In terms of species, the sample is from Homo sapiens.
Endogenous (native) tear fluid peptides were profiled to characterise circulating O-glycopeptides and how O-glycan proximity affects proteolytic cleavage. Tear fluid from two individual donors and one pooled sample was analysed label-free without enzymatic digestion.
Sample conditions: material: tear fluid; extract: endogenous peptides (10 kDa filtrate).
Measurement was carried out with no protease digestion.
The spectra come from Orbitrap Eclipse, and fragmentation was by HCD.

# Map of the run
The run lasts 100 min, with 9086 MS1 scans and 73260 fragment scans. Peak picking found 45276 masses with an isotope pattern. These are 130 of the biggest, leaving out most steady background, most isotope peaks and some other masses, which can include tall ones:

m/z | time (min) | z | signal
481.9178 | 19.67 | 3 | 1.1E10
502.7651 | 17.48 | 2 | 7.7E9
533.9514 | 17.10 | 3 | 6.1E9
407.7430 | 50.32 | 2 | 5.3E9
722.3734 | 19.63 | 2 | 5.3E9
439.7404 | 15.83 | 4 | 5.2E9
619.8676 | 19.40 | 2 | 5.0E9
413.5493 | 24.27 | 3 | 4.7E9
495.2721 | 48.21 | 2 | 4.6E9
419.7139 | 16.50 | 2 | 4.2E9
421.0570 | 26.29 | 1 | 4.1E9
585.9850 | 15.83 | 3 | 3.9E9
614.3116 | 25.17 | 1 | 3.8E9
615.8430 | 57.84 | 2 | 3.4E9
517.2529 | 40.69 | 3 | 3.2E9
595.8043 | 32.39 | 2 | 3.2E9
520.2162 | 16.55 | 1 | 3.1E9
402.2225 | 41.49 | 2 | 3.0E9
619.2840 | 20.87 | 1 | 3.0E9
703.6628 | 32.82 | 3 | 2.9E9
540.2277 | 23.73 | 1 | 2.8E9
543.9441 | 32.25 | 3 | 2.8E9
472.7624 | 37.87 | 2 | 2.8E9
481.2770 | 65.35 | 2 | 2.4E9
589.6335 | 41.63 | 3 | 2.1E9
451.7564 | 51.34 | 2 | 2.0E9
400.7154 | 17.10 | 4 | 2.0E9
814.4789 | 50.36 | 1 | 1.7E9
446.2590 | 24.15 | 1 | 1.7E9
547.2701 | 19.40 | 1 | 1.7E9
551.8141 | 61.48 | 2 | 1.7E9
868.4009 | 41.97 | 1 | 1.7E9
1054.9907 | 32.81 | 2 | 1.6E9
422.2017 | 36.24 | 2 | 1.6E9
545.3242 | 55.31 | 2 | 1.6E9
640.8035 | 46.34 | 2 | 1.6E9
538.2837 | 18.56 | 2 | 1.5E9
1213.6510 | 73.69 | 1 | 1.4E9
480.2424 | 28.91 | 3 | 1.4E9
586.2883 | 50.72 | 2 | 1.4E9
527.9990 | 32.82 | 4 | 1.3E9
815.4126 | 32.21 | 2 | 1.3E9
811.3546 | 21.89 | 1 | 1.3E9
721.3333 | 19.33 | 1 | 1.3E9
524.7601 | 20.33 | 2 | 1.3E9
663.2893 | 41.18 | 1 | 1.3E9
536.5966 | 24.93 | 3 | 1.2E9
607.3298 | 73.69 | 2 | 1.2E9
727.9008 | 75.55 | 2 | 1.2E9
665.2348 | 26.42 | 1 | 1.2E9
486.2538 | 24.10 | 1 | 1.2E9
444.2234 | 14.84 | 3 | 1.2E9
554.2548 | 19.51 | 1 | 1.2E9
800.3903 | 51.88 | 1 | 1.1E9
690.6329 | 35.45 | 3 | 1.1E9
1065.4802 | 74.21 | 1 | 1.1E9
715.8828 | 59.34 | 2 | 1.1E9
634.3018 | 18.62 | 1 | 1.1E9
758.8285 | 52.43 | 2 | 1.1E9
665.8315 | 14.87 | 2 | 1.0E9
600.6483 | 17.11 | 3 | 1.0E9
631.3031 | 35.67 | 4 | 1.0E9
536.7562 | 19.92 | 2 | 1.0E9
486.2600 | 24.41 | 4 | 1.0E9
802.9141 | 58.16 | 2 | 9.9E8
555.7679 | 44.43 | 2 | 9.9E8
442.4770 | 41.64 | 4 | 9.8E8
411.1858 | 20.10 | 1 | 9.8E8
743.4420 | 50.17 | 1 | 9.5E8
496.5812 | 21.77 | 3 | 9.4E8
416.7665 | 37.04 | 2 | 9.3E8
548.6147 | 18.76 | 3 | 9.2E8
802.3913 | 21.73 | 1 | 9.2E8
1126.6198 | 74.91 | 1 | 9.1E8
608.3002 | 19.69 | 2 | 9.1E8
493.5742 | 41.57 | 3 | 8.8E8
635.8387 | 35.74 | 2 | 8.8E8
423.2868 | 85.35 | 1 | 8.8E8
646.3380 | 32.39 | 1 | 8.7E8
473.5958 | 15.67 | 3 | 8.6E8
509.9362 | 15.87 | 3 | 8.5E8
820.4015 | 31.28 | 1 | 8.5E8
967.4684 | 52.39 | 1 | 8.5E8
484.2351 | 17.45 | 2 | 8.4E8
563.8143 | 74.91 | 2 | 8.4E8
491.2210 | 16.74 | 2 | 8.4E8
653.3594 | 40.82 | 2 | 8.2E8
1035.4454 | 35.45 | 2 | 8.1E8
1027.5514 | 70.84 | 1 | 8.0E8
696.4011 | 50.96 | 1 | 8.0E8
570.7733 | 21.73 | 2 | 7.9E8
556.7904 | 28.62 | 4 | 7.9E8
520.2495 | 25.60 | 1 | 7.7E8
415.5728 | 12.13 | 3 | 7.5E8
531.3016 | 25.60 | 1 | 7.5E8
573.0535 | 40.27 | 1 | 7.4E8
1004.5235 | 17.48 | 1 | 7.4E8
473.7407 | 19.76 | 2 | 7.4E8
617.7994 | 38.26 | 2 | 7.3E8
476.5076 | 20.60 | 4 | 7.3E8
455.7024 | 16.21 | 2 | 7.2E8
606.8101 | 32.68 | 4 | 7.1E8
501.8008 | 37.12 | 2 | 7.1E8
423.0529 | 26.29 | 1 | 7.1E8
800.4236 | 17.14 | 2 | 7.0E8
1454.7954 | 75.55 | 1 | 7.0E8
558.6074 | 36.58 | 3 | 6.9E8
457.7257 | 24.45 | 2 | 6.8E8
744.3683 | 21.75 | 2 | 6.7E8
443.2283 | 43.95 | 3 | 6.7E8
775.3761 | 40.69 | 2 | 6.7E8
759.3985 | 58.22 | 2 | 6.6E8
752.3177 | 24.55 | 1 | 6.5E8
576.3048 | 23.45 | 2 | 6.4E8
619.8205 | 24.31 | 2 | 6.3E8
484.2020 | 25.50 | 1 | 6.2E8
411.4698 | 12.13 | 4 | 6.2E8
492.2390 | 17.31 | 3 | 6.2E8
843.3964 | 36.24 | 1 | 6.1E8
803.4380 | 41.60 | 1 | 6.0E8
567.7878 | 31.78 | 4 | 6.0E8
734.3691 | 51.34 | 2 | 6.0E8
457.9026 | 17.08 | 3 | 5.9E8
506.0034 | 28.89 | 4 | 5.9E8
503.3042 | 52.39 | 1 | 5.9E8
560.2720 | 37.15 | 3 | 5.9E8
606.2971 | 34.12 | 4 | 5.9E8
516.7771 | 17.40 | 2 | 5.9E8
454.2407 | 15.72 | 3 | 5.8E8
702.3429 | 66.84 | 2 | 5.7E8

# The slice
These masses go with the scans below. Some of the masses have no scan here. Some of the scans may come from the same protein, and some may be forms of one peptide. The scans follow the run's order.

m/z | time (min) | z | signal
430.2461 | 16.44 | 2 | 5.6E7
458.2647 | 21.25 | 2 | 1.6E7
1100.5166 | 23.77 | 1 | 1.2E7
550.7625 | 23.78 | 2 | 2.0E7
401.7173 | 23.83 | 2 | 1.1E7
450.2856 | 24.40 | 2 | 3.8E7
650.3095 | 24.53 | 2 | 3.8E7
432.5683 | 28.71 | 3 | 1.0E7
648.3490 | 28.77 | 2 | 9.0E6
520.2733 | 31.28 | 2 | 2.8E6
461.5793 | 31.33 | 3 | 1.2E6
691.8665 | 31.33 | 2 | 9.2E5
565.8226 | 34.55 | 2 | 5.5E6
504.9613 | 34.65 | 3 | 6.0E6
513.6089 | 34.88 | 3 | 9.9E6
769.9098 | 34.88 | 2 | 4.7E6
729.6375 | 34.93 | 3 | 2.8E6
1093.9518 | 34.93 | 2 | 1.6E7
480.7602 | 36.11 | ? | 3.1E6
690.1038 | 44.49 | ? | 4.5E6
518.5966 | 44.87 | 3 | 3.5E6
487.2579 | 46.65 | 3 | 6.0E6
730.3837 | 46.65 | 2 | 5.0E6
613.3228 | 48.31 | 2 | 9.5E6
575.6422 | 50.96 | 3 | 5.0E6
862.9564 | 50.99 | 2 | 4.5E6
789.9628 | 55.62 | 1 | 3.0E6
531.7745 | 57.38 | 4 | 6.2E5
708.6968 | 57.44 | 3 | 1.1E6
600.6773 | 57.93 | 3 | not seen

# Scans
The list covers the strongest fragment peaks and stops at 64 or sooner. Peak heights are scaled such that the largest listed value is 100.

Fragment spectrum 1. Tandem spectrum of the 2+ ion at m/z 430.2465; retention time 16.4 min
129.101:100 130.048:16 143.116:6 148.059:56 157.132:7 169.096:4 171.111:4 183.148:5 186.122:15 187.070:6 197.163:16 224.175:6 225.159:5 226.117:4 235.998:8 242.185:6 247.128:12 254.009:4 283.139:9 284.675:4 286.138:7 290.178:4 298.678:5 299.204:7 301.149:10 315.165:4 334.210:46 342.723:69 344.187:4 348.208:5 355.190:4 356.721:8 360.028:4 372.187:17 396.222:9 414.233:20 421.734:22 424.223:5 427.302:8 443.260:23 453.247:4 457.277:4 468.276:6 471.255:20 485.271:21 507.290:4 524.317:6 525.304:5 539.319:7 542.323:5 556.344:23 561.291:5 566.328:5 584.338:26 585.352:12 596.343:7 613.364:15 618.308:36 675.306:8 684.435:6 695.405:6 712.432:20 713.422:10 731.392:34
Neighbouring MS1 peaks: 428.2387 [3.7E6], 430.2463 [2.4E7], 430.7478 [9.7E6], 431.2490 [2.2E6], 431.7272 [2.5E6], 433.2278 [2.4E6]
Potential peptides:
  KLGKDAVE [99%]
From: Dermcidin (DCD, P81605), a common contaminant
What each peak is:
mz,ion
130.048,y1-18
148.059,y1
224.175,b2-18
225.159,b2-17
242.185,b2
247.128,y2
286.138,int(DAV)
298.678,b6-17^2
299.204,b3
301.149,y6-17^2
315.165,int(KDA)
348.208,b7-17^2
356.721,b7^2
372.187,int(GKDA)
414.233,int(LGKD)
421.734,p-17^2
427.302,b4
524.317,b5-18
525.304,b5-17
542.323,b5
561.291,y5
596.343,b6-17
613.364,b6
618.308,y6
684.435,a7
695.405,b7-17
712.432,b7
731.392,y7

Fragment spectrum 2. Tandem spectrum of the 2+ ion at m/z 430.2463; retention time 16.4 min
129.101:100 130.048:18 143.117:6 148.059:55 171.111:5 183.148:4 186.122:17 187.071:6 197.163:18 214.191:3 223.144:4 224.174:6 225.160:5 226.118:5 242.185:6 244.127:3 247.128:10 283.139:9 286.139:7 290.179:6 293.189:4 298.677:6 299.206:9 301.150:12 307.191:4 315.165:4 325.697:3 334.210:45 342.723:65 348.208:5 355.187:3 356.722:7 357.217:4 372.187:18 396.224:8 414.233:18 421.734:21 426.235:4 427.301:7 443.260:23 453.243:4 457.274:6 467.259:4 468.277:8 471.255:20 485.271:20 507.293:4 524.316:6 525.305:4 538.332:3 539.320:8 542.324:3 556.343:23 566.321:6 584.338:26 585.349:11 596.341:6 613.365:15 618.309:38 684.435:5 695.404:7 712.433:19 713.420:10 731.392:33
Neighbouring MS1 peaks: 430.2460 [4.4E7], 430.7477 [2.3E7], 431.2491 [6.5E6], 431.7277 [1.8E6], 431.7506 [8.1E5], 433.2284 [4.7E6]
The same precursor as scan 1 and at about the same time. Shared peaks include scan 1's b5, b6, b7, b7^2, y1, y2, y6 and y7.
Potential peptides:
  KLGKDAVE [99%]
From: Dermcidin (DCD, P81605), a common contaminant
What each peak is:
mz,ion
130.048,y1-18
148.059,y1
214.191,a2
224.174,b2-18
225.160,b2-17
242.185,b2
247.128,y2
286.139,int(DAV)
298.677,b6-17^2
299.206,b3
301.150,y6-17^2
307.191,b6^2
315.165,int(KDA)
348.208,b7-17^2
356.722,b7^2
372.187,int(GKDA)
414.233,int(LGKD)
421.734,p-17^2
427.301,b4
524.316,b5-18
525.305,b5-17
542.324,b5
596.341,b6-17
613.365,b6
618.309,y6
684.435,a7
695.404,b7-17
712.433,b7
731.392,y7

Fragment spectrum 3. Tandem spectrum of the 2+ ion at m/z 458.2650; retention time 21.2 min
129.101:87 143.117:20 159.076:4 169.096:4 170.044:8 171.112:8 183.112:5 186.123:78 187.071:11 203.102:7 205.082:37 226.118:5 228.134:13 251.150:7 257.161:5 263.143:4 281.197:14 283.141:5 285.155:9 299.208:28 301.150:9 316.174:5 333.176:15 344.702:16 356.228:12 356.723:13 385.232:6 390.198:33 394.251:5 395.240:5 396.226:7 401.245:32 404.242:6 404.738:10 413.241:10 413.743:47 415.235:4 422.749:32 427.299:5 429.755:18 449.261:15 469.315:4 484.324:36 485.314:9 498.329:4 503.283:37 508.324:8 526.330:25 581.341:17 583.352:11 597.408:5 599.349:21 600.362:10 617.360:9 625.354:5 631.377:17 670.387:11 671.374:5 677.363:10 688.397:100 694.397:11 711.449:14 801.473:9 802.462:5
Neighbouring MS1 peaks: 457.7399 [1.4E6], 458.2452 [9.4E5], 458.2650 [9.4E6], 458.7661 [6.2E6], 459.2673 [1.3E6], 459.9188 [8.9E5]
Potential peptides:
  GGLGKLGKDA [99%]
From: Dermcidin (DCD, P81605), a common contaminant
What each peak is:
mz,ion
143.117,int(GL-28)
171.112,int(GL)
186.123,int(GK)
187.071,y2-18
205.082,y2
228.134,b3
257.161,a4
285.155,b4
299.208,int(LGK)
301.150,int(GKD)
333.176,y3
344.702,y7^2
356.228,b8^2
390.198,y4
395.240,b5-18
396.226,b5-17
401.245,y8^2
404.738,b9-18^2
413.743,b9^2
427.299,int(KLGK)
429.755,y9^2
449.261,p-18^2
503.283,y5
508.324,b6-18
526.330,b6
583.352,b7
631.377,y6
670.387,y7-18
671.374,y7-17
688.397,y7
711.449,b8
801.473,y8

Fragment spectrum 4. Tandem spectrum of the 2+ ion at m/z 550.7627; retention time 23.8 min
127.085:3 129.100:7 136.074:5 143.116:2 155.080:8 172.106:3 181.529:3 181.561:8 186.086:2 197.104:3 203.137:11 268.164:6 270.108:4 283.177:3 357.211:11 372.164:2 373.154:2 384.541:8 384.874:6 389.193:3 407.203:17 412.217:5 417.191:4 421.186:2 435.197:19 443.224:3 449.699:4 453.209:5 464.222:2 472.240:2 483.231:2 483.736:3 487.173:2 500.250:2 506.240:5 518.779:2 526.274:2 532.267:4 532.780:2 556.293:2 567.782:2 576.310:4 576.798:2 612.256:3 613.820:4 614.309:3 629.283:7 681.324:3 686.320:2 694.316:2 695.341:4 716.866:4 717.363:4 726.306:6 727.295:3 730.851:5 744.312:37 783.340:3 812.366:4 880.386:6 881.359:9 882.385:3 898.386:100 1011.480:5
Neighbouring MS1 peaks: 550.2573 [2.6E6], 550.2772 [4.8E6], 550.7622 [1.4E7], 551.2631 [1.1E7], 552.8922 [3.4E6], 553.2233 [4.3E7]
Potential peptides:
  KENAGEDPGLA [99%]
From: Dermcidin (DCD, P81605), a common contaminant
What each peak is:
mz,ion
127.085,int(PG-28)
155.080,int(PG)
186.086,int(NA)
203.137,y2
268.164,int(PGL)
270.108,int(DPG)
357.211,y4
421.186,b8^2
443.224,b4
449.699,b9^2
472.240,y5
500.250,b5
506.240,b10^2
612.256,b6-17
629.283,b6
726.306,b7-18
727.295,b7-17
744.312,b7
880.386,b9-18
881.359,b9-17
898.386,b9
1011.480,b10

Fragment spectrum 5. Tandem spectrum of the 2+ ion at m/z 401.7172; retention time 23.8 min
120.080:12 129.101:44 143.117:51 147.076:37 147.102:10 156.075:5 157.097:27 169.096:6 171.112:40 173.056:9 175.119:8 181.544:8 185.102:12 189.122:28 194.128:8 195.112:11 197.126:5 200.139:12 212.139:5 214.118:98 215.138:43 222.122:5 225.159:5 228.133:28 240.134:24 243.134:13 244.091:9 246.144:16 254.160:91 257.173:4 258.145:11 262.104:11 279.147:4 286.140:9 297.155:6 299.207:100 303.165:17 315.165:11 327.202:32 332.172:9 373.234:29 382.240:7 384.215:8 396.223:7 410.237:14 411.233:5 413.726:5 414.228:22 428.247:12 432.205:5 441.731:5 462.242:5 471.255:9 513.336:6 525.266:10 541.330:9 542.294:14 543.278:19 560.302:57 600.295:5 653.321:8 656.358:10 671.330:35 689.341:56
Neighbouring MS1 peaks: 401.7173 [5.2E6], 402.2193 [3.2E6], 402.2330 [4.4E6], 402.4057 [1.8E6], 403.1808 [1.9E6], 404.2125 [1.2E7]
Potential peptides:
  LEKGLDGA [98%]
From: Dermcidin (DCD, P81605), a common contaminant
What each peak is:
mz,ion
147.076,y2
215.138,a2
243.134,b2
244.091,y3-18
262.104,y3
286.140,int(GLD)
297.155,int(EKG-18)
299.207,int(KGL)
315.165,int(EKG)
410.237,b4-18
428.247,b4
432.205,y5
513.336,a5
541.330,b5
542.294,y6-18
543.278,y6-17
560.302,y6
656.358,b6
671.330,y7-18
689.341,y7

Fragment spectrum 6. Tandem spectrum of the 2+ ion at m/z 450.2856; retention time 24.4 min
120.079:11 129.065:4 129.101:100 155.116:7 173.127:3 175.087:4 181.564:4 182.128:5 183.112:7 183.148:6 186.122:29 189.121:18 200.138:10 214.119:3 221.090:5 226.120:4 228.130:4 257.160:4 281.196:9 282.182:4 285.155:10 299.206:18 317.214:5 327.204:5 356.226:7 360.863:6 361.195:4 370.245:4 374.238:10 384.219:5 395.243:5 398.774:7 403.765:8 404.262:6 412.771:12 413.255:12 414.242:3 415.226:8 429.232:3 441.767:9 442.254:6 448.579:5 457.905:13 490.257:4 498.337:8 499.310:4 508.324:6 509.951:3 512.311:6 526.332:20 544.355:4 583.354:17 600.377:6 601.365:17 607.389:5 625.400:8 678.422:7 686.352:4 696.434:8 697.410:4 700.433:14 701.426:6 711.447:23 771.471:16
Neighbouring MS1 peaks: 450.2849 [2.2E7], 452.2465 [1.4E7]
Potential peptides:
  KAVGGLGKLG [99%]
From: Dermcidin (DCD, P81605), a common contaminant
What each peak is:
mz,ion
182.128,b2-18
183.112,b2-17
186.122,int(GK)
189.121,y2
200.138,b2
214.119,int(VGG)
281.196,b3-18
282.182,b3-17
285.155,int(AVGG)
299.206,b3
317.214,y3
356.226,b4
374.238,y4
395.243,b5-18
403.765,b9-18^2
404.262,b9-17^2
412.771,b9^2
413.255,b5
441.767,p-17^2
498.337,a6
508.324,b6-18
526.332,b6
583.354,b7
601.365,y7
700.433,y8
711.447,b8
771.471,y9

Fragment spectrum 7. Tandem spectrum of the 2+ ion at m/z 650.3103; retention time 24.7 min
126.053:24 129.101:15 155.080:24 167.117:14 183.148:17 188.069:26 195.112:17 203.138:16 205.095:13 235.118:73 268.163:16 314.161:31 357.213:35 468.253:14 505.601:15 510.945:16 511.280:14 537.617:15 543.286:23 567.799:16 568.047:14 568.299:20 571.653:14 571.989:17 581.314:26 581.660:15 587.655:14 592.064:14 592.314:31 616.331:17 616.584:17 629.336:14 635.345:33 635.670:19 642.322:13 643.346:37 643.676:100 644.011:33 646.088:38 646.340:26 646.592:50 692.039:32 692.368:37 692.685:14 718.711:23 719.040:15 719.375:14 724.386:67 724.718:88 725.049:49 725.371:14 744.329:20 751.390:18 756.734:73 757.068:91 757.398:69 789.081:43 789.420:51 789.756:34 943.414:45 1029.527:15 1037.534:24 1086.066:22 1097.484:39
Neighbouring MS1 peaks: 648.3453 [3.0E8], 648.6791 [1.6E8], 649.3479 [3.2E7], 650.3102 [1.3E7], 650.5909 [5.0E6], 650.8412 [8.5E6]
Relative to scan 4, this peptide measures about 199.10 Da heavier. Recurring here: that scan's y2 and y4. Moved by the same mass: that scan's b4 to 642.322 (b6 here), b7 to 943.414 (b9 here), b9 to 1097.484 (b11 here).
Potential peptides:
  AQKENAGEDPGLA [90%]
From: Dermcidin (DCD, P81605), a common contaminant
What each peak is:
mz,ion
203.138,y2
357.213,y4
642.322,b6
943.414,b9
1097.484,b11

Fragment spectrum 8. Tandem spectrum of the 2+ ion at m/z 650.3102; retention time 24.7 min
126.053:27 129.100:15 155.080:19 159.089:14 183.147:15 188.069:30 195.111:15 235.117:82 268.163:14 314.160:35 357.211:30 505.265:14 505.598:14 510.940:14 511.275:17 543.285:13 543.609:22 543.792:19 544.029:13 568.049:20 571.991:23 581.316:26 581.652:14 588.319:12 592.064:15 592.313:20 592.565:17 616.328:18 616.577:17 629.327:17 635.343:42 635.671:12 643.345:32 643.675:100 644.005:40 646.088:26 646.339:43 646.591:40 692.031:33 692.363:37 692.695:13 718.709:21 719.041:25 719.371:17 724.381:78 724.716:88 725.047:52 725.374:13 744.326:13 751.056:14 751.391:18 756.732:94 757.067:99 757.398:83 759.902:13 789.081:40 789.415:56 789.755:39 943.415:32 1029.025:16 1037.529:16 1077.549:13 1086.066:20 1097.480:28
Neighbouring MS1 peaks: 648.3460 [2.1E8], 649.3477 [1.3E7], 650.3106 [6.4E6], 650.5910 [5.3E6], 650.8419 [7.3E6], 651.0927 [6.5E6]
Same precursor as scan 7 and at about the same time. Shared peaks include that scan's b9, b11 and y4.
Potential peptides:
  AQKENAGEDPGLA [60%]
From: Dermcidin (DCD, P81605), a common contaminant, if the peptide is right
What each peak is:
mz,ion
357.211,y4
943.415,b9
1097.480,b11

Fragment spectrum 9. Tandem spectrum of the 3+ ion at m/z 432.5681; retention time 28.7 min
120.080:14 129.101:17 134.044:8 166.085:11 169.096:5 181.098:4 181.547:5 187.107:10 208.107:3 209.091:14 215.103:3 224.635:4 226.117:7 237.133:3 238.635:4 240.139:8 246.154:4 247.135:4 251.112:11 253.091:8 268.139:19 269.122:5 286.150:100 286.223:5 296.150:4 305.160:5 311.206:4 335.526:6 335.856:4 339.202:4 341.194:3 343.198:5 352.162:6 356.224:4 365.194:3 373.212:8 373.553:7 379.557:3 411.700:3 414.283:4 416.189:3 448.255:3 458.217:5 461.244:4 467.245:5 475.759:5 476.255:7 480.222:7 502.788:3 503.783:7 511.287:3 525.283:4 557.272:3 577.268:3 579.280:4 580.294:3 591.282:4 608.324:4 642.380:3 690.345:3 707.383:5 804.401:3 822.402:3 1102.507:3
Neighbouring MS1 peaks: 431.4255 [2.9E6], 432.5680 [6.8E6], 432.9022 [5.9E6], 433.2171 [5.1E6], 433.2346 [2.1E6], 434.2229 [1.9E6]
Potential peptides:
  KGAVHDVKDVLD [98%]
From: Dermcidin (DCD, P81605), a common contaminant
What each peak is:
mz,ion
120.080,b3-18^2
134.044,y1
169.096,b2-17
238.635,b5-17^2
240.139,b3-17
296.150,b6-17^2
339.202,b4-17
343.198,int(DVK)
352.162,int(VHD)
356.224,b4
365.194,int(GAVH)
467.245,b9-17^2
475.759,b9^2
476.255,b5-17
525.283,b10^2
591.282,b6-17
608.324,b6
690.345,b7-17
707.383,b7

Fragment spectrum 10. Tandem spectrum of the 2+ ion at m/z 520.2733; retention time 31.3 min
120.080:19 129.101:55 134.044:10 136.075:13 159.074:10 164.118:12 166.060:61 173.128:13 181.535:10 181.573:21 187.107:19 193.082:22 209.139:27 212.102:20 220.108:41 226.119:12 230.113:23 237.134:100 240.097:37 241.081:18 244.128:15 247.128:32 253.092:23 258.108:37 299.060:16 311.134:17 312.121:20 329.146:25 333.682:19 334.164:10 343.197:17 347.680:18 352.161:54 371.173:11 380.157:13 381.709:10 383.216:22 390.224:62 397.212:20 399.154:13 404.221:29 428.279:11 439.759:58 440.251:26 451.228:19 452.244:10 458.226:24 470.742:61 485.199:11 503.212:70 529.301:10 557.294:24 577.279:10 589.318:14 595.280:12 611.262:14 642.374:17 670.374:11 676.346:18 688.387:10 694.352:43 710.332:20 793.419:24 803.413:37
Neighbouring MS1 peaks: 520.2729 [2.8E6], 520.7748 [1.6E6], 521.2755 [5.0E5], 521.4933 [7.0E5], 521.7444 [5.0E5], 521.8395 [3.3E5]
Relative to scan 9, this peptide measures about 256.15 Da lighter. Recurring here: that scan's y1. Shifted by that mass, divided by the ion's charge: that scan's b7 to 451.228 (b4 here), b9^2 to 347.680 (b6^2 here), b10^2 to 397.212 (b7^2 here).
Potential peptides:
  VHDVKDVLD [99%]
From: Dermcidin (DCD, P81605), a common contaminant
What each peak is:
mz,ion
134.044,y1
209.139,a2
226.119,b4^2
237.134,b2
247.128,y2
343.197,int(DVK)
347.680,b6^2
352.161,b3
397.212,b7^2
451.228,b4
458.226,int(DVKD)
470.742,y8^2
589.318,y5
670.374,y6-18
676.346,b6-18
688.387,y6
694.352,b6
793.419,b7
803.413,y7

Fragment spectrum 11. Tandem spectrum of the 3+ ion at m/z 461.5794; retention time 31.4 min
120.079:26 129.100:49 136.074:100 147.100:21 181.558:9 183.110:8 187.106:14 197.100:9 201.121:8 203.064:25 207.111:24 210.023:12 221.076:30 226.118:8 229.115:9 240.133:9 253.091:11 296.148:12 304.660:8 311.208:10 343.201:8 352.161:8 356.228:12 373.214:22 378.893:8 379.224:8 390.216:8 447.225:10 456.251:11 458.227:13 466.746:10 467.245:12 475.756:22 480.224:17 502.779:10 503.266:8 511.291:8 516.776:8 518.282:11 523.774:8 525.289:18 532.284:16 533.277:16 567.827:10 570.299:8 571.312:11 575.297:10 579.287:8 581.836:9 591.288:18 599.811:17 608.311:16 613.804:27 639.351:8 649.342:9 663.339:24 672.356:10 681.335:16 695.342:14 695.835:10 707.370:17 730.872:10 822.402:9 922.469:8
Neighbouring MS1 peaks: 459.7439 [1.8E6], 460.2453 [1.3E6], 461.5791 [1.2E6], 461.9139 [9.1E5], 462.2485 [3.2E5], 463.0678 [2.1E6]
Compared with scan 9, this peptide measures about 87.03 Da heavier. Recurring here: that scan's b4, b6, b7, b9^2 and b10^2. Shifted by that mass: scan 9's y1 to 221.076 (y2 here).
Potential peptides:
  KGAVHDVKDVLDS [99%]
From: Dermcidin (DCD, P81605), a common contaminant
What each peak is:
mz,ion
120.079,b3-18^2
203.064,y2-18
221.076,y2
240.133,b3-17
296.148,b6-17^2
304.660,b6^2
352.161,int(VHD)
356.228,b4
466.746,b9-18^2
467.245,b9-17^2
475.756,b9^2
516.776,b10-17^2
525.289,b10^2
581.836,b11^2
591.288,b6-17
608.311,b6
639.351,b12^2
707.370,b7

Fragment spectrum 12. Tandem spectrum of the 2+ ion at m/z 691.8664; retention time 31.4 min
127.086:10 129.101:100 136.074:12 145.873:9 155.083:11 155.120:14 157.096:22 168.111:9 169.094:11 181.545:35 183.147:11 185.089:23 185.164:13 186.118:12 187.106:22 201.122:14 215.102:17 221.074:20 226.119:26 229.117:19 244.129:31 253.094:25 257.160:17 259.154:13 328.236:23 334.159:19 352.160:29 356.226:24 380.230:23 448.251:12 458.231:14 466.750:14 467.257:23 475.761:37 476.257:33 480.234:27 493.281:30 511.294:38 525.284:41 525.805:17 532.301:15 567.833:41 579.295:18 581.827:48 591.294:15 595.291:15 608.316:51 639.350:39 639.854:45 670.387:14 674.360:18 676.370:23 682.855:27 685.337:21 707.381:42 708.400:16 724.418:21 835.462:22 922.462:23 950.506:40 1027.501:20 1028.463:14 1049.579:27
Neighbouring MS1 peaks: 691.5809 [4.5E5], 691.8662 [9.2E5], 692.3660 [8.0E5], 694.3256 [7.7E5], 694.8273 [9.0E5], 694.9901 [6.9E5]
The same neutral mass as scan 11, at another charge and at about the same time. The peaks in common include scan 11's b4, b6, b7, b9^2, b10^2, b11^2, b12^2 and y2.
Potential peptides:
  KGAVHDVKDVLDS [99%]
From: Dermcidin (DCD, P81605), a common contaminant
What each peak is:
mz,ion
168.111,b2-18
169.094,b2-17
221.074,y2
257.160,b3
334.159,y3
352.160,int(VHD)
356.226,b4
466.750,b9-18^2
475.761,b9^2
476.257,b5-17
493.281,b5
525.284,b10^2
581.827,b11^2
591.294,b6-17
608.316,b6
639.350,b12^2
639.854,b12^2 isotope
682.855,p-18^2
707.381,b7
835.462,b8
950.506,b9
1027.501,y9
1049.579,b10

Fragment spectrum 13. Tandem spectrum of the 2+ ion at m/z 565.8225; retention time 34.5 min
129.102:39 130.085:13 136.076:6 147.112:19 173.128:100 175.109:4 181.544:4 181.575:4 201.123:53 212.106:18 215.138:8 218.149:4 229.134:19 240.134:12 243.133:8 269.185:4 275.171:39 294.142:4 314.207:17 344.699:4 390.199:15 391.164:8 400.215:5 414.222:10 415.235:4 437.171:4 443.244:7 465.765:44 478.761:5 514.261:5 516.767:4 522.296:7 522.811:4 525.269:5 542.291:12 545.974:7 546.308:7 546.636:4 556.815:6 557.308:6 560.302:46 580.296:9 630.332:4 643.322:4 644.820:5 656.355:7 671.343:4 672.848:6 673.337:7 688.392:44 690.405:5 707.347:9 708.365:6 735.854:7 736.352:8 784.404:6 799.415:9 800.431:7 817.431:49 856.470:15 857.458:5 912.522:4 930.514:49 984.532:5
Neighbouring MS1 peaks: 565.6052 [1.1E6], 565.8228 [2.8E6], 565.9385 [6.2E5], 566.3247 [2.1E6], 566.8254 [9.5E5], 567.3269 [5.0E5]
Potential peptides:
  SLLEKGLDGAK [99%]
From: Dermcidin (DCD, P81605), a common contaminant
What each peak is:
mz,ion
129.102,y1-18
130.085,y1-17
147.112,y1
173.128,a2
201.123,b2
215.138,int(LE-28)
218.149,y2
243.133,int(LE)
275.171,y3
314.207,b3
344.699,y7^2
390.199,y4
400.215,y8-18^2
443.244,b4
465.765,y9^2
522.296,y10^2
542.291,y6-18
556.815,p-18^2
557.308,p-17^2
560.302,y6
688.392,y7
799.415,y8-18
817.431,y8
856.470,b8
912.522,y9-18
930.514,y9
984.532,b10

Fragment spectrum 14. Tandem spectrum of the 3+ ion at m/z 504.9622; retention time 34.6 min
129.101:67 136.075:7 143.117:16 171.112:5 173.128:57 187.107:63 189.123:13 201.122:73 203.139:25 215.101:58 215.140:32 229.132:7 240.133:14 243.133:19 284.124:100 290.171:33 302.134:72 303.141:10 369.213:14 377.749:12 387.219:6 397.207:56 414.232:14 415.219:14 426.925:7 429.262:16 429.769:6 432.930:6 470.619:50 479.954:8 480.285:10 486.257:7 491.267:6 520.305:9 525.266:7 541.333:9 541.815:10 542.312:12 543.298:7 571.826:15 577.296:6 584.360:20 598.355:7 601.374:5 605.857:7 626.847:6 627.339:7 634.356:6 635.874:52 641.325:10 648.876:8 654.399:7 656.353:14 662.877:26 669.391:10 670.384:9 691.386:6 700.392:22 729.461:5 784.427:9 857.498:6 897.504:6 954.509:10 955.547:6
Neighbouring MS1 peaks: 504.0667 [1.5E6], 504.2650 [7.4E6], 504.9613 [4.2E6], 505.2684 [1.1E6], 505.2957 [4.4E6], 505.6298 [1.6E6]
Relative to scan 5, the neutral mass is about 710.44 Da heavier. Recurring here: that scan's b2, b5 and b6.
Potential peptides:
  LEKGLDGAKKAVGGLG [99%]
From: Dermcidin (DCD, P81605), a common contaminant
What each peak is:
mz,ion
171.112,y2-18
189.123,y2
215.140,a2
243.133,b2
414.232,int(KGLD)
429.262,y10^2
541.333,b5
571.826,y13^2
601.374,y7
605.857,b12^2
635.874,y14^2
656.353,b6
662.877,b14^2
691.386,y15-18^2
700.392,y15^2
729.461,y8
784.427,b8

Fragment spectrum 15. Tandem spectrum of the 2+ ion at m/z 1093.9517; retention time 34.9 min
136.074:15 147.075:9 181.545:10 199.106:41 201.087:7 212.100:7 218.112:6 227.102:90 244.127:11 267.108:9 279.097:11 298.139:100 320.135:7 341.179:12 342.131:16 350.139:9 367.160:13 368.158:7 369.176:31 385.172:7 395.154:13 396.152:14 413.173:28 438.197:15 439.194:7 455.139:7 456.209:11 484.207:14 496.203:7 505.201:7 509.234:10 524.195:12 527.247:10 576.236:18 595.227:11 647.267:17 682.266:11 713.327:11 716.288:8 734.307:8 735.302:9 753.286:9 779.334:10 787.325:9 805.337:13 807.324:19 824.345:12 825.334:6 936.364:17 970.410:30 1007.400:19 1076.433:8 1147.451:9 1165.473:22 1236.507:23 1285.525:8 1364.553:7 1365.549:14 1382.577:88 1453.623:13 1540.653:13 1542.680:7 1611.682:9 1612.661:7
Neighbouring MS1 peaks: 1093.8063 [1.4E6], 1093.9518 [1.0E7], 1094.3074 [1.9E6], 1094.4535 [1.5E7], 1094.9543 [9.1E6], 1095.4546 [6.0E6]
Potential peptides:
  YDPEAASAPGSGNPC[Carbamidomethyl]HEASAAQ [99%]
From: Dermcidin (DCD, P81605), a common contaminant
What each peak is:
mz,ion
136.074,imm Y
147.075,y1
201.087,y2-17
218.112,y2
279.097,b2
298.139,int(PEA)
342.131,int(DPE)
369.176,int(PEAA)
456.209,int(PEAAS)
505.201,b4
524.195,int(PC[Carbamidomethyl]HE)
527.247,int(PEAASA)
576.236,b5
595.227,int(PC[Carbamidomethyl]HEA)
647.267,b6
682.266,int(PC[Carbamidomethyl]HEAS)
713.327,y7
716.288,b7-18
734.307,b7
787.325,b8-18
805.337,b8
970.410,y9
1285.525,y13
1364.553,y14-18
1365.549,y14-17
1382.577,y14
1453.623,y15
1540.653,y16
1611.682,y17

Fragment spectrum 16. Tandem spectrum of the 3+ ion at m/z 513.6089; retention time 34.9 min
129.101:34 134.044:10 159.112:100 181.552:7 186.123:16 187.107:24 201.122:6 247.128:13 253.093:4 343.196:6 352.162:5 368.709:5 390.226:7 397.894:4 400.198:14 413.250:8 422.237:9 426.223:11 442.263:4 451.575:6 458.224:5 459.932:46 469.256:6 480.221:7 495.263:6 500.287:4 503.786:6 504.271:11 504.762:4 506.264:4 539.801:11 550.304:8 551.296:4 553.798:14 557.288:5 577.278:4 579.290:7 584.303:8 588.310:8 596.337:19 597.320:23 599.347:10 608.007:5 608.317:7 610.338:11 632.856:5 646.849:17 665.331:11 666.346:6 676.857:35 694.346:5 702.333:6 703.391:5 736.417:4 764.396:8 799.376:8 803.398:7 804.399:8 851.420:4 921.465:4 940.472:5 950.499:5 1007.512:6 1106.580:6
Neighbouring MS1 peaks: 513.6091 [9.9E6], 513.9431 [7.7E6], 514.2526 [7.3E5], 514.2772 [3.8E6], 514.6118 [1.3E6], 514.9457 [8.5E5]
Relative to scan 9, this peptide measures about 243.12 Da heavier. Shared peaks include that scan's y1. Shifted by that mass, divided by the ion's charge: that scan's b4 to 599.347 (b7 here), b7 to 950.499 (b10 here), b9^2 to 597.320 (b12^2 here), b10^2 to 646.849 (b13^2 here).
Potential peptides:
  SVGKGAVHDVKDVLD [99%]
From: Dermcidin (DCD, P81605), a common contaminant
What each peak is:
mz,ion
134.044,y1
159.112,a2
186.123,int(GK)
187.107,b2
247.128,y2
253.093,int(HD)
343.196,int(DVK)
352.162,int(VHD)
368.709,b8^2
426.223,b9^2
442.263,int(VKDV)
451.575,y13^3
458.224,int(DVKD)
500.287,b6
539.801,b11^2
584.303,y11^2
588.310,b12-18^2
597.320,b12^2
599.347,b7
646.849,b13^2
676.857,y13^2
703.391,b14^2
736.417,b8
940.472,y8
950.499,b10

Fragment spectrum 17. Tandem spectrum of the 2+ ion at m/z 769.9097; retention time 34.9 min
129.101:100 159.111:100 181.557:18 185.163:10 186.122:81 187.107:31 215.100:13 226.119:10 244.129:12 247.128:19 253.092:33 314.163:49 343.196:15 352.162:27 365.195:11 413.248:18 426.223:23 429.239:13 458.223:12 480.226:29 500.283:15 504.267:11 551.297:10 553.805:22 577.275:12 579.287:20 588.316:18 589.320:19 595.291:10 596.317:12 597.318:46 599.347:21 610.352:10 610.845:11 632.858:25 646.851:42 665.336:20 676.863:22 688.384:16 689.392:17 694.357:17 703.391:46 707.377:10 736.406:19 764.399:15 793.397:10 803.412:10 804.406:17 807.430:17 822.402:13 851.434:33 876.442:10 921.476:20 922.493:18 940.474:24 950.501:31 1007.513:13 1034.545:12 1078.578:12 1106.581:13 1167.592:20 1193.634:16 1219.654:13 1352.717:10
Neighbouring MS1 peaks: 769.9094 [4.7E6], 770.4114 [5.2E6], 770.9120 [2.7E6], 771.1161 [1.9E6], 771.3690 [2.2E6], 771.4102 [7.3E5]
The same neutral mass as scan 16, in a different charge state and at about the same time. Recurring here: that scan's b9^2, b10, b12^2, b13^2, b14^2, y2, y8 and y13^2.
Potential peptides:
  SVGKGAVHDVKDVLD [99%]
From: Dermcidin (DCD, P81605), a common contaminant
What each peak is:
mz,ion
159.111,a2
186.122,int(GK)
187.107,b2
215.100,int(DV)
226.119,b3-18
244.129,b3
247.128,y2
253.092,int(HD)
343.196,int(DVK)
352.162,int(VHD)
365.195,int(GAVH)
426.223,b9^2
429.239,b5
458.223,int(DVKD)
500.283,b6
588.316,b12-18^2
589.320,y5
597.318,b12^2
599.347,b7
646.851,b13^2
676.863,y13^2
688.384,y6
703.391,b14^2
736.406,b8
803.412,y7
851.434,b9
940.474,y8
950.501,b10
1167.592,y11
1193.634,b12
1352.717,y13

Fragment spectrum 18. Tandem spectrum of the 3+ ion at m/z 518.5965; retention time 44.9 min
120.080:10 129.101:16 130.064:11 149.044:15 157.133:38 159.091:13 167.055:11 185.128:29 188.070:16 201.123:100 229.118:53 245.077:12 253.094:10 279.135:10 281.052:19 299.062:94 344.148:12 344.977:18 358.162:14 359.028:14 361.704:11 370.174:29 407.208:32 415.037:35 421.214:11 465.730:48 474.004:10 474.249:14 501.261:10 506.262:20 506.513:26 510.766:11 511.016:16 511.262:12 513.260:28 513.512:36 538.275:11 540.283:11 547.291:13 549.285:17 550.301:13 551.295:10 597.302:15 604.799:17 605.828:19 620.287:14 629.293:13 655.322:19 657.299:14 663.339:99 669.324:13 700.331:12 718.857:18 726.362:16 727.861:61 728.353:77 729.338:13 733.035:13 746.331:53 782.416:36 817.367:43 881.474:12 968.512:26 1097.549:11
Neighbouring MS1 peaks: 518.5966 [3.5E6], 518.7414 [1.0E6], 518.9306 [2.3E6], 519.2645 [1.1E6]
Potential peptides:
  VEDLESVGKGAVHDV [99%]
From: Dermcidin (DCD, P81605), a common contaminant
What each peak is:
mz,ion
201.123,a2
229.118,b2
344.148,b3
358.162,int(EDL)
370.174,y3
540.283,y5
549.285,y11^2
597.302,y6
605.828,y12^2
663.339,y13^2
718.857,b14^2
727.861,y14^2
782.416,y8
881.474,y9
968.512,y10
1097.549,y11

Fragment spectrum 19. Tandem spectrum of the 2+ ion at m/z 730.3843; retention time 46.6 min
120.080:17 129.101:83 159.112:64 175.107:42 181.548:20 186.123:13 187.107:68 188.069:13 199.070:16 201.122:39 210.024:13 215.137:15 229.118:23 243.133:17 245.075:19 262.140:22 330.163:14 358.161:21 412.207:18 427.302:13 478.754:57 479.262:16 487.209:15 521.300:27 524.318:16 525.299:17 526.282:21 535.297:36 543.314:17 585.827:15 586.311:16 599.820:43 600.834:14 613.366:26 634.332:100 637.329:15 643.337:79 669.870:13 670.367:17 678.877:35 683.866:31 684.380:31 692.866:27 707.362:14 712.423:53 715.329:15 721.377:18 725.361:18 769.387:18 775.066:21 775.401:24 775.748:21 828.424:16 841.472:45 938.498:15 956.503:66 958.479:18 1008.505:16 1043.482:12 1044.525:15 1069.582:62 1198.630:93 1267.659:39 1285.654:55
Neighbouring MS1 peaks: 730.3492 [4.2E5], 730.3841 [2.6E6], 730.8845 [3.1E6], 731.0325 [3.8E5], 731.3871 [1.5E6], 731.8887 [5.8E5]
Potential peptides:
  KLGKDAVEDLESVG [99%]
From: Dermcidin (DCD, P81605), a common contaminant
What each peak is:
mz,ion
159.112,int(SV-28)
175.107,y2
186.123,int(GK)
187.107,int(SV)
201.122,int(VE-28)
215.137,int(LE-28)
229.118,int(VE)
243.133,int(LE)
245.075,int(ED)
262.140,y3
330.163,int(LES)
358.161,int(EDL)
427.302,b4
478.754,b9^2
524.318,b5-18
525.299,b5-17
535.297,b10^2
599.820,b11^2
613.366,b6
634.332,b12-18^2
643.337,b12^2
683.866,b13-18^2
692.866,b13^2
721.377,p-18^2
841.472,b8
938.498,b9-18
956.503,b9
1069.582,b10
1198.630,b11
1267.659,b12-18
1285.654,b12

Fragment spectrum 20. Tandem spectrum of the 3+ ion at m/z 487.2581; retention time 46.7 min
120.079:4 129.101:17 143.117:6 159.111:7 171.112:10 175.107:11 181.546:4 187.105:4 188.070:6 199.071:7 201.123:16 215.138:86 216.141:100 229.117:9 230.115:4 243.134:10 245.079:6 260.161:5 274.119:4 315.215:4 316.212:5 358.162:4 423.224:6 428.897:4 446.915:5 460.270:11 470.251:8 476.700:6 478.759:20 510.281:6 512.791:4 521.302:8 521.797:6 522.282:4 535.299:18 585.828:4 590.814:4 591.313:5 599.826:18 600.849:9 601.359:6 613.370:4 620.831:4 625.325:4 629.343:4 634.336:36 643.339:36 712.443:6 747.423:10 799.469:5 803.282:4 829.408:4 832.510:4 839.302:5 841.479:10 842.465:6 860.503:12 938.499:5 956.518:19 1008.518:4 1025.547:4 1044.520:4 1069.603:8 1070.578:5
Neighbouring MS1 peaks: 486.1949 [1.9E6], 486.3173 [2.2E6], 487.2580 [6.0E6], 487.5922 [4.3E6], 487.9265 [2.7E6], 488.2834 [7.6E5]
The same neutral mass as scan 19, at another charge and at about the same time. Shared peaks include that scan's b8, b9, b9^2, b10, b10^2, b11^2, b12^2 and y2.
Potential peptides:
  KLGKDAVEDLESVG [99%]
From: Dermcidin (DCD, P81605), a common contaminant
What each peak is:
mz,ion
175.107,y2
358.162,int(EDL)
470.251,b9-17^2
478.759,b9^2
535.299,b10^2
590.814,b11-18^2
591.313,b11-17^2
599.826,b11^2
613.370,b6
634.336,b12-18^2
643.339,b12^2
712.443,b7
829.408,y8-18
841.479,b8
938.499,b9-18
956.518,b9
1069.603,b10

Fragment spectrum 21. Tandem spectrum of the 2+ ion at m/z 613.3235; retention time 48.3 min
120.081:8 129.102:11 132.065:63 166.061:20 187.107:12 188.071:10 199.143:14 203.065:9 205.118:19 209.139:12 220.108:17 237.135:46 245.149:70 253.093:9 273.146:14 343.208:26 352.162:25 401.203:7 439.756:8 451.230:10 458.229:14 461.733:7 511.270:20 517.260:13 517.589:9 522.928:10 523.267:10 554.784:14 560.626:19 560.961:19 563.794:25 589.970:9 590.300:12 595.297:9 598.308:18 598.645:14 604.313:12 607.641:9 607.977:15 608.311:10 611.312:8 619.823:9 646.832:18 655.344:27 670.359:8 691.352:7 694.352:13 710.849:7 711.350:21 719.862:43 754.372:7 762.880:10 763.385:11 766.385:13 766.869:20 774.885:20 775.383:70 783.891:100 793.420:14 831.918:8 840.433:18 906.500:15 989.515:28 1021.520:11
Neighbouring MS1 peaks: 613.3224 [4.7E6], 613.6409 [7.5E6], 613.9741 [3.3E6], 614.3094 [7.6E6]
Relative to scan 10, this peptide measures about 186.10 Da heavier. Recurring here: scan 10's b2, b3, b4, b6 and b7. Moved by the same mass, divided by the ion's charge: that scan's y7 to 989.515 (y9 here), y8^2 to 563.794 (y10^2 here).
Potential peptides:
  VHDVKDVLDSV [99%]
From: Dermcidin (DCD, P81605), a common contaminant
What each peak is:
mz,ion
187.107,y2-18
205.118,y2
209.139,a2
237.135,b2
352.162,b3
451.230,b4
511.270,b9^2
554.784,b10^2
563.794,y10^2
694.352,b6
793.420,b7
906.500,b8
989.515,y9

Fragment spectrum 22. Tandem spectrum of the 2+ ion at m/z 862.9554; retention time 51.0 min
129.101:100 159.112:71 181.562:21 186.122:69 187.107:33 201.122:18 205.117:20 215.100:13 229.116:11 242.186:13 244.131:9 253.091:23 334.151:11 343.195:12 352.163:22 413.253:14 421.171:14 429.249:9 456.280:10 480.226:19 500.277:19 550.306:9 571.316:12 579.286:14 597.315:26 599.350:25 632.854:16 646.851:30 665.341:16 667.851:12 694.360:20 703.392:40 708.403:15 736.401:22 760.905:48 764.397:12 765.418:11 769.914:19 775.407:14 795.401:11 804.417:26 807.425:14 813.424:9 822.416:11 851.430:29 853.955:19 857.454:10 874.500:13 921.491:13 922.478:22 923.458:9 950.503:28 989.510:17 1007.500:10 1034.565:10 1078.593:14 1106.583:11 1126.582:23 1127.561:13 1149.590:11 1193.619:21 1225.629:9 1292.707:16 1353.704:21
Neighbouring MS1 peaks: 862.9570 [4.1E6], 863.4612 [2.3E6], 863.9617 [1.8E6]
Against scan 16, this peptide measures about 186.09 Da heavier. The peaks in common include scan 16's b2, b6, b7, b8, b10, b12^2, b13^2 and b14^2. Shifted by that mass, divided by the ion's charge: scan 16's y8 to 1126.582 (y10 here), y13^2 to 769.914 (y15^2 here).
Potential peptides:
  SVGKGAVHDVKDVLDSV [90%]
From: Dermcidin (DCD, P81605), a common contaminant
What each peak is:
mz,ion
159.112,a2
186.122,int(GK)
187.107,b2
201.122,int(LD-28)
205.117,y2
215.100,int(DV)
229.116,int(LD)
244.131,b3
253.091,int(HD)
343.195,int(DVK)
352.163,int(VHD)
429.249,b5
456.280,int(KDVL)
500.277,b6
597.315,b12^2
599.350,b7
646.851,b13^2
703.392,b14^2
736.401,b8
760.905,b15^2
769.914,y15^2
775.407,y7
804.417,b16^2
851.430,b9
853.955,p-18^2
857.454,y8-17
874.500,y8
950.503,b10
989.510,y9
1078.593,b11
1126.582,y10
1193.619,b12
1225.629,y11
1292.707,b13
1353.704,y13

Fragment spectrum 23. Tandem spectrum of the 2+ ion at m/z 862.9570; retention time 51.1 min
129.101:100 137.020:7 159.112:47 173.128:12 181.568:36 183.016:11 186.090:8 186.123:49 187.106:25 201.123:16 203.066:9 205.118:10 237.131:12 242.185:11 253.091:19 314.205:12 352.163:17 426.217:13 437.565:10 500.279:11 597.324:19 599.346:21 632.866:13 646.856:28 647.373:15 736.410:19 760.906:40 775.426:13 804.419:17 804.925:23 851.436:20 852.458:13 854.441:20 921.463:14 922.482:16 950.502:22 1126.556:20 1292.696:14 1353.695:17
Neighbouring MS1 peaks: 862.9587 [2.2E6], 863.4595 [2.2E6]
Same precursor as scan 22 and at about the same time. Shared peaks include that scan's b10, b12^2, b13, b13^2, b15^2, b16^2, y2 and y13.
Potential peptides:
  SVGKGAVHDVKDVLDSV [99%]
From: Dermcidin (DCD, P81605), a common contaminant
What each peak is:
mz,ion
159.112,a2
186.123,int(GK)
187.106,b2
203.066,int(DS)
205.118,y2
253.091,int(HD)
352.163,int(VHD)
426.217,b9^2
500.279,b6
597.324,b12^2
599.346,b7
646.856,b13^2
736.410,b8
760.906,b15^2
775.426,y7
804.419,b16^2
804.925,b16^2 isotope
851.436,b9
854.441,p-17^2
950.502,b10
1126.556,y10
1292.696,b13
1353.695,y13

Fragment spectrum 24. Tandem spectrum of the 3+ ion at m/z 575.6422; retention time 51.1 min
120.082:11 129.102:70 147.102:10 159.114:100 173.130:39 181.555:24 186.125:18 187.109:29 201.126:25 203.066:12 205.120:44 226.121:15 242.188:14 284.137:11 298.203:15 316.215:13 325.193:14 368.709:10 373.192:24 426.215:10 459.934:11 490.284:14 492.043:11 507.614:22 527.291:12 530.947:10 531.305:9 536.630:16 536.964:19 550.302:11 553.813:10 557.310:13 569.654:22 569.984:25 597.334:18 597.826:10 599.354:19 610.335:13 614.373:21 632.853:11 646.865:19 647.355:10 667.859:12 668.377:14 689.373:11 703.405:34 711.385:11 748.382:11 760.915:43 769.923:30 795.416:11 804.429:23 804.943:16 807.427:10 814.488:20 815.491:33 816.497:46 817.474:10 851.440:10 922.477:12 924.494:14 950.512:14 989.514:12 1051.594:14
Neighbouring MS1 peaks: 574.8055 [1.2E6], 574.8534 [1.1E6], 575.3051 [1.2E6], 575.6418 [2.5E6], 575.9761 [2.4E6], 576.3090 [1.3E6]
Same neutral mass as scan 23, in a different charge state and at about the same time. Shared peaks include that scan's b7, b9, b9^2, b10, b13^2, b15^2, b16^2 and y2.
Potential peptides:
  SVGKGAVHDVKDVLDSV [99%]
From: Dermcidin (DCD, P81605), a common contaminant
What each peak is:
mz,ion
159.114,a2
187.109,b2
205.120,y2
226.121,b3-18
368.709,b8^2
426.215,b9^2
569.654,p-18^3
569.984,p-18^3 isotope
599.354,b7
646.865,b13^2
703.405,b14^2
760.915,b15^2
769.923,y15^2
795.416,b16-18^2
804.429,b16^2
851.440,b9
950.512,b10
989.514,y9

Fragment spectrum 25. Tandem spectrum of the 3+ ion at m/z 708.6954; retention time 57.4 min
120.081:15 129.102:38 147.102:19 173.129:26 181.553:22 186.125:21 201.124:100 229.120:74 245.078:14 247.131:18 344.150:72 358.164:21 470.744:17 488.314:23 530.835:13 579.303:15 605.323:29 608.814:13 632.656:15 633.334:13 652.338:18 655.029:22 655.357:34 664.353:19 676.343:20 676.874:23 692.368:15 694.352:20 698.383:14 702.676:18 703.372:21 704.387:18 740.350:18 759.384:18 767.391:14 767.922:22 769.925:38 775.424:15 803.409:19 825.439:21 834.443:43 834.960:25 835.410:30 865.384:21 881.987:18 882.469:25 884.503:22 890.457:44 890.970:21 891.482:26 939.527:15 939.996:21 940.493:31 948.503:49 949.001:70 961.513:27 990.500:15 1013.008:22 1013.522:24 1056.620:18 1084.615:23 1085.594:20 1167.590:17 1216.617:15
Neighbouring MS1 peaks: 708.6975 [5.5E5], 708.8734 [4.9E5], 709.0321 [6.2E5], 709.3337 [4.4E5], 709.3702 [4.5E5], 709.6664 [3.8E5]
Against scan 18, this peptide measures about 570.30 Da heavier. Shared peaks include scan 18's b2 and b3. Moved by the same mass, divided by the ion's charge: that scan's y6 to 1167.590 (y11 here), y11^2 to 834.443 (y16^2 here), y12^2 to 890.970 (y17^2 here), y13^2 to 948.503 (y18^2 here), y14^2 to 1013.008 (y19^2 here).
Potential peptides:
  VEDLESVGKGAVHDVKDVLD [99%]
From: Dermcidin (DCD, P81605), a common contaminant
What each peak is:
mz,ion
201.124,a2
229.120,b2
247.131,y2
344.150,b3
358.164,int(EDL)
470.744,y8^2
652.338,b13-18^2
676.874,y13^2
759.384,b15-18^2
769.925,y15^2
803.409,y7
825.439,y16-18^2
834.443,y16^2
881.987,y17-18^2
882.469,y17-17^2
890.970,y17^2
939.996,y18-17^2
940.493,y8
948.503,y18^2
949.001,y18^2 isotope
1013.008,y19^2
1167.590,y11

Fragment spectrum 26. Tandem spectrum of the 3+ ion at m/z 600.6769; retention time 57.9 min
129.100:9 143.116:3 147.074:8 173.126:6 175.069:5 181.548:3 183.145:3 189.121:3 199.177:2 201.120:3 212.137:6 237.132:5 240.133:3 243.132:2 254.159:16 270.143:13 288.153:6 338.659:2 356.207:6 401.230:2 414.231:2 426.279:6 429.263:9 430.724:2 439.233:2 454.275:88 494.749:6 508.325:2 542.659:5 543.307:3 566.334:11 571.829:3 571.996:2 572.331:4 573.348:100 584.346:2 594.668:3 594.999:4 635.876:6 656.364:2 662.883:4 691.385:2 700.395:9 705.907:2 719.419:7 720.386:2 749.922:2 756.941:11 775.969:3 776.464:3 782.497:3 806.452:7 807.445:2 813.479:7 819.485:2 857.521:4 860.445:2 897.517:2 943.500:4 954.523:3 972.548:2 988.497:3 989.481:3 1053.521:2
Compared with scan 14, the neutral mass is about 287.14 Da heavier. The peaks in common include that scan's y2, y10^2, y13^2, y14^2 and y15^2. Moved by the same mass, divided by the ion's charge: that scan's b6 to 943.500 (b9 here), b14^2 to 806.452 (b17^2 here).
Potential peptides:
  SSLLEKGLDGAKKAVGGLG [90%]
From: Dermcidin (DCD, P81605), a common contaminant
What each peak is:
mz,ion
147.074,a2
175.069,b2
189.121,y2
270.143,b3-18
288.153,b3
414.231,int(KGLD)
429.263,y10^2
542.659,y17^3
571.829,y13^2
584.346,y7-17
594.668,p-18^3
594.999,p-17^3
635.876,y14^2
691.385,b14-17^2
700.395,y15^2
756.941,y16^2
806.452,b17^2
813.479,y17^2
857.521,y10
943.500,b9
954.523,y11-18
972.548,y11

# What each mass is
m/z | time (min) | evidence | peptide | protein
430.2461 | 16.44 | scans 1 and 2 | KLGKDAVE | DCD, a contaminant
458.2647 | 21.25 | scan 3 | GGLGKLGKDA | DCD, a contaminant
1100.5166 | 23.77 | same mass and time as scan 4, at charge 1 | KENAGEDPGLA | DCD, a contaminant
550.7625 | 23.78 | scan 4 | KENAGEDPGLA | DCD, a contaminant
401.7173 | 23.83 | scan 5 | LEKGLDGA | DCD, a contaminant
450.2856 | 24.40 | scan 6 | KAVGGLGKLG | DCD, a contaminant
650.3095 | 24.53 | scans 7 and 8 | AQKENAGEDPGLA | DCD, a contaminant
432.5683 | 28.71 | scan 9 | KGAVHDVKDVLD | DCD, a contaminant
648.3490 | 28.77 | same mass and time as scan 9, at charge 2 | KGAVHDVKDVLD | DCD, a contaminant
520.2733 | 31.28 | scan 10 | VHDVKDVLD | DCD, a contaminant
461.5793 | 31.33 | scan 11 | KGAVHDVKDVLDS | DCD, a contaminant
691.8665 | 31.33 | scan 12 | KGAVHDVKDVLDS | DCD, a contaminant
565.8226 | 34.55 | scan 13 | SLLEKGLDGAK | DCD, a contaminant
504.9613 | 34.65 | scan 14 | LEKGLDGAKKAVGGLG | DCD, a contaminant
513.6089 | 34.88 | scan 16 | SVGKGAVHDVKDVLD | DCD, a contaminant
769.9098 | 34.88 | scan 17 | SVGKGAVHDVKDVLD | DCD, a contaminant
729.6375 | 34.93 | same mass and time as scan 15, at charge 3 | YDPEAASAPGSGNPC[Carbamidomethyl]HEASAAQ | DCD, a contaminant
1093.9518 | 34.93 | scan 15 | YDPEAASAPGSGNPC[Carbamidomethyl]HEASAAQ | DCD, a contaminant
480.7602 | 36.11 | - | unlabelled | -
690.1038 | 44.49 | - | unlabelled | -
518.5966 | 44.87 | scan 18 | VEDLESVGKGAVHDV | DCD, a contaminant
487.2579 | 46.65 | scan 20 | KLGKDAVEDLESVG | DCD, a contaminant
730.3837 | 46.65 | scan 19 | KLGKDAVEDLESVG | DCD, a contaminant
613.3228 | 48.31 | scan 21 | VHDVKDVLDSV | DCD, a contaminant
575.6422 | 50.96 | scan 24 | SVGKGAVHDVKDVLDSV | DCD, a contaminant
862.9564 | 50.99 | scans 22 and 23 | SVGKGAVHDVKDVLDSV | DCD, a contaminant
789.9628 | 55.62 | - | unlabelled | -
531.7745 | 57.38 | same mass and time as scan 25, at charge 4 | VEDLESVGKGAVHDVKDVLD | DCD, a contaminant
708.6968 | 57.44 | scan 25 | VEDLESVGKGAVHDVKDVLD | DCD, a contaminant
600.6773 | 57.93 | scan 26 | SSLLEKGLDGAKKAVGGLG | DCD, a contaminant

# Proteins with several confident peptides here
- Scans 1, 2, 3, 4, 5, 6, 7, 9, 10, 11, 12, 13, 14, 15, 16, 17, 18, 19, 20, 21, 22, 23, 24, 25 and 26: 19 peptides of Dermcidin (DCD, P81605), a common contaminant. These scans cover residues 20-52 and 63-109 of its 110 residues. Scan 8 may belong here too.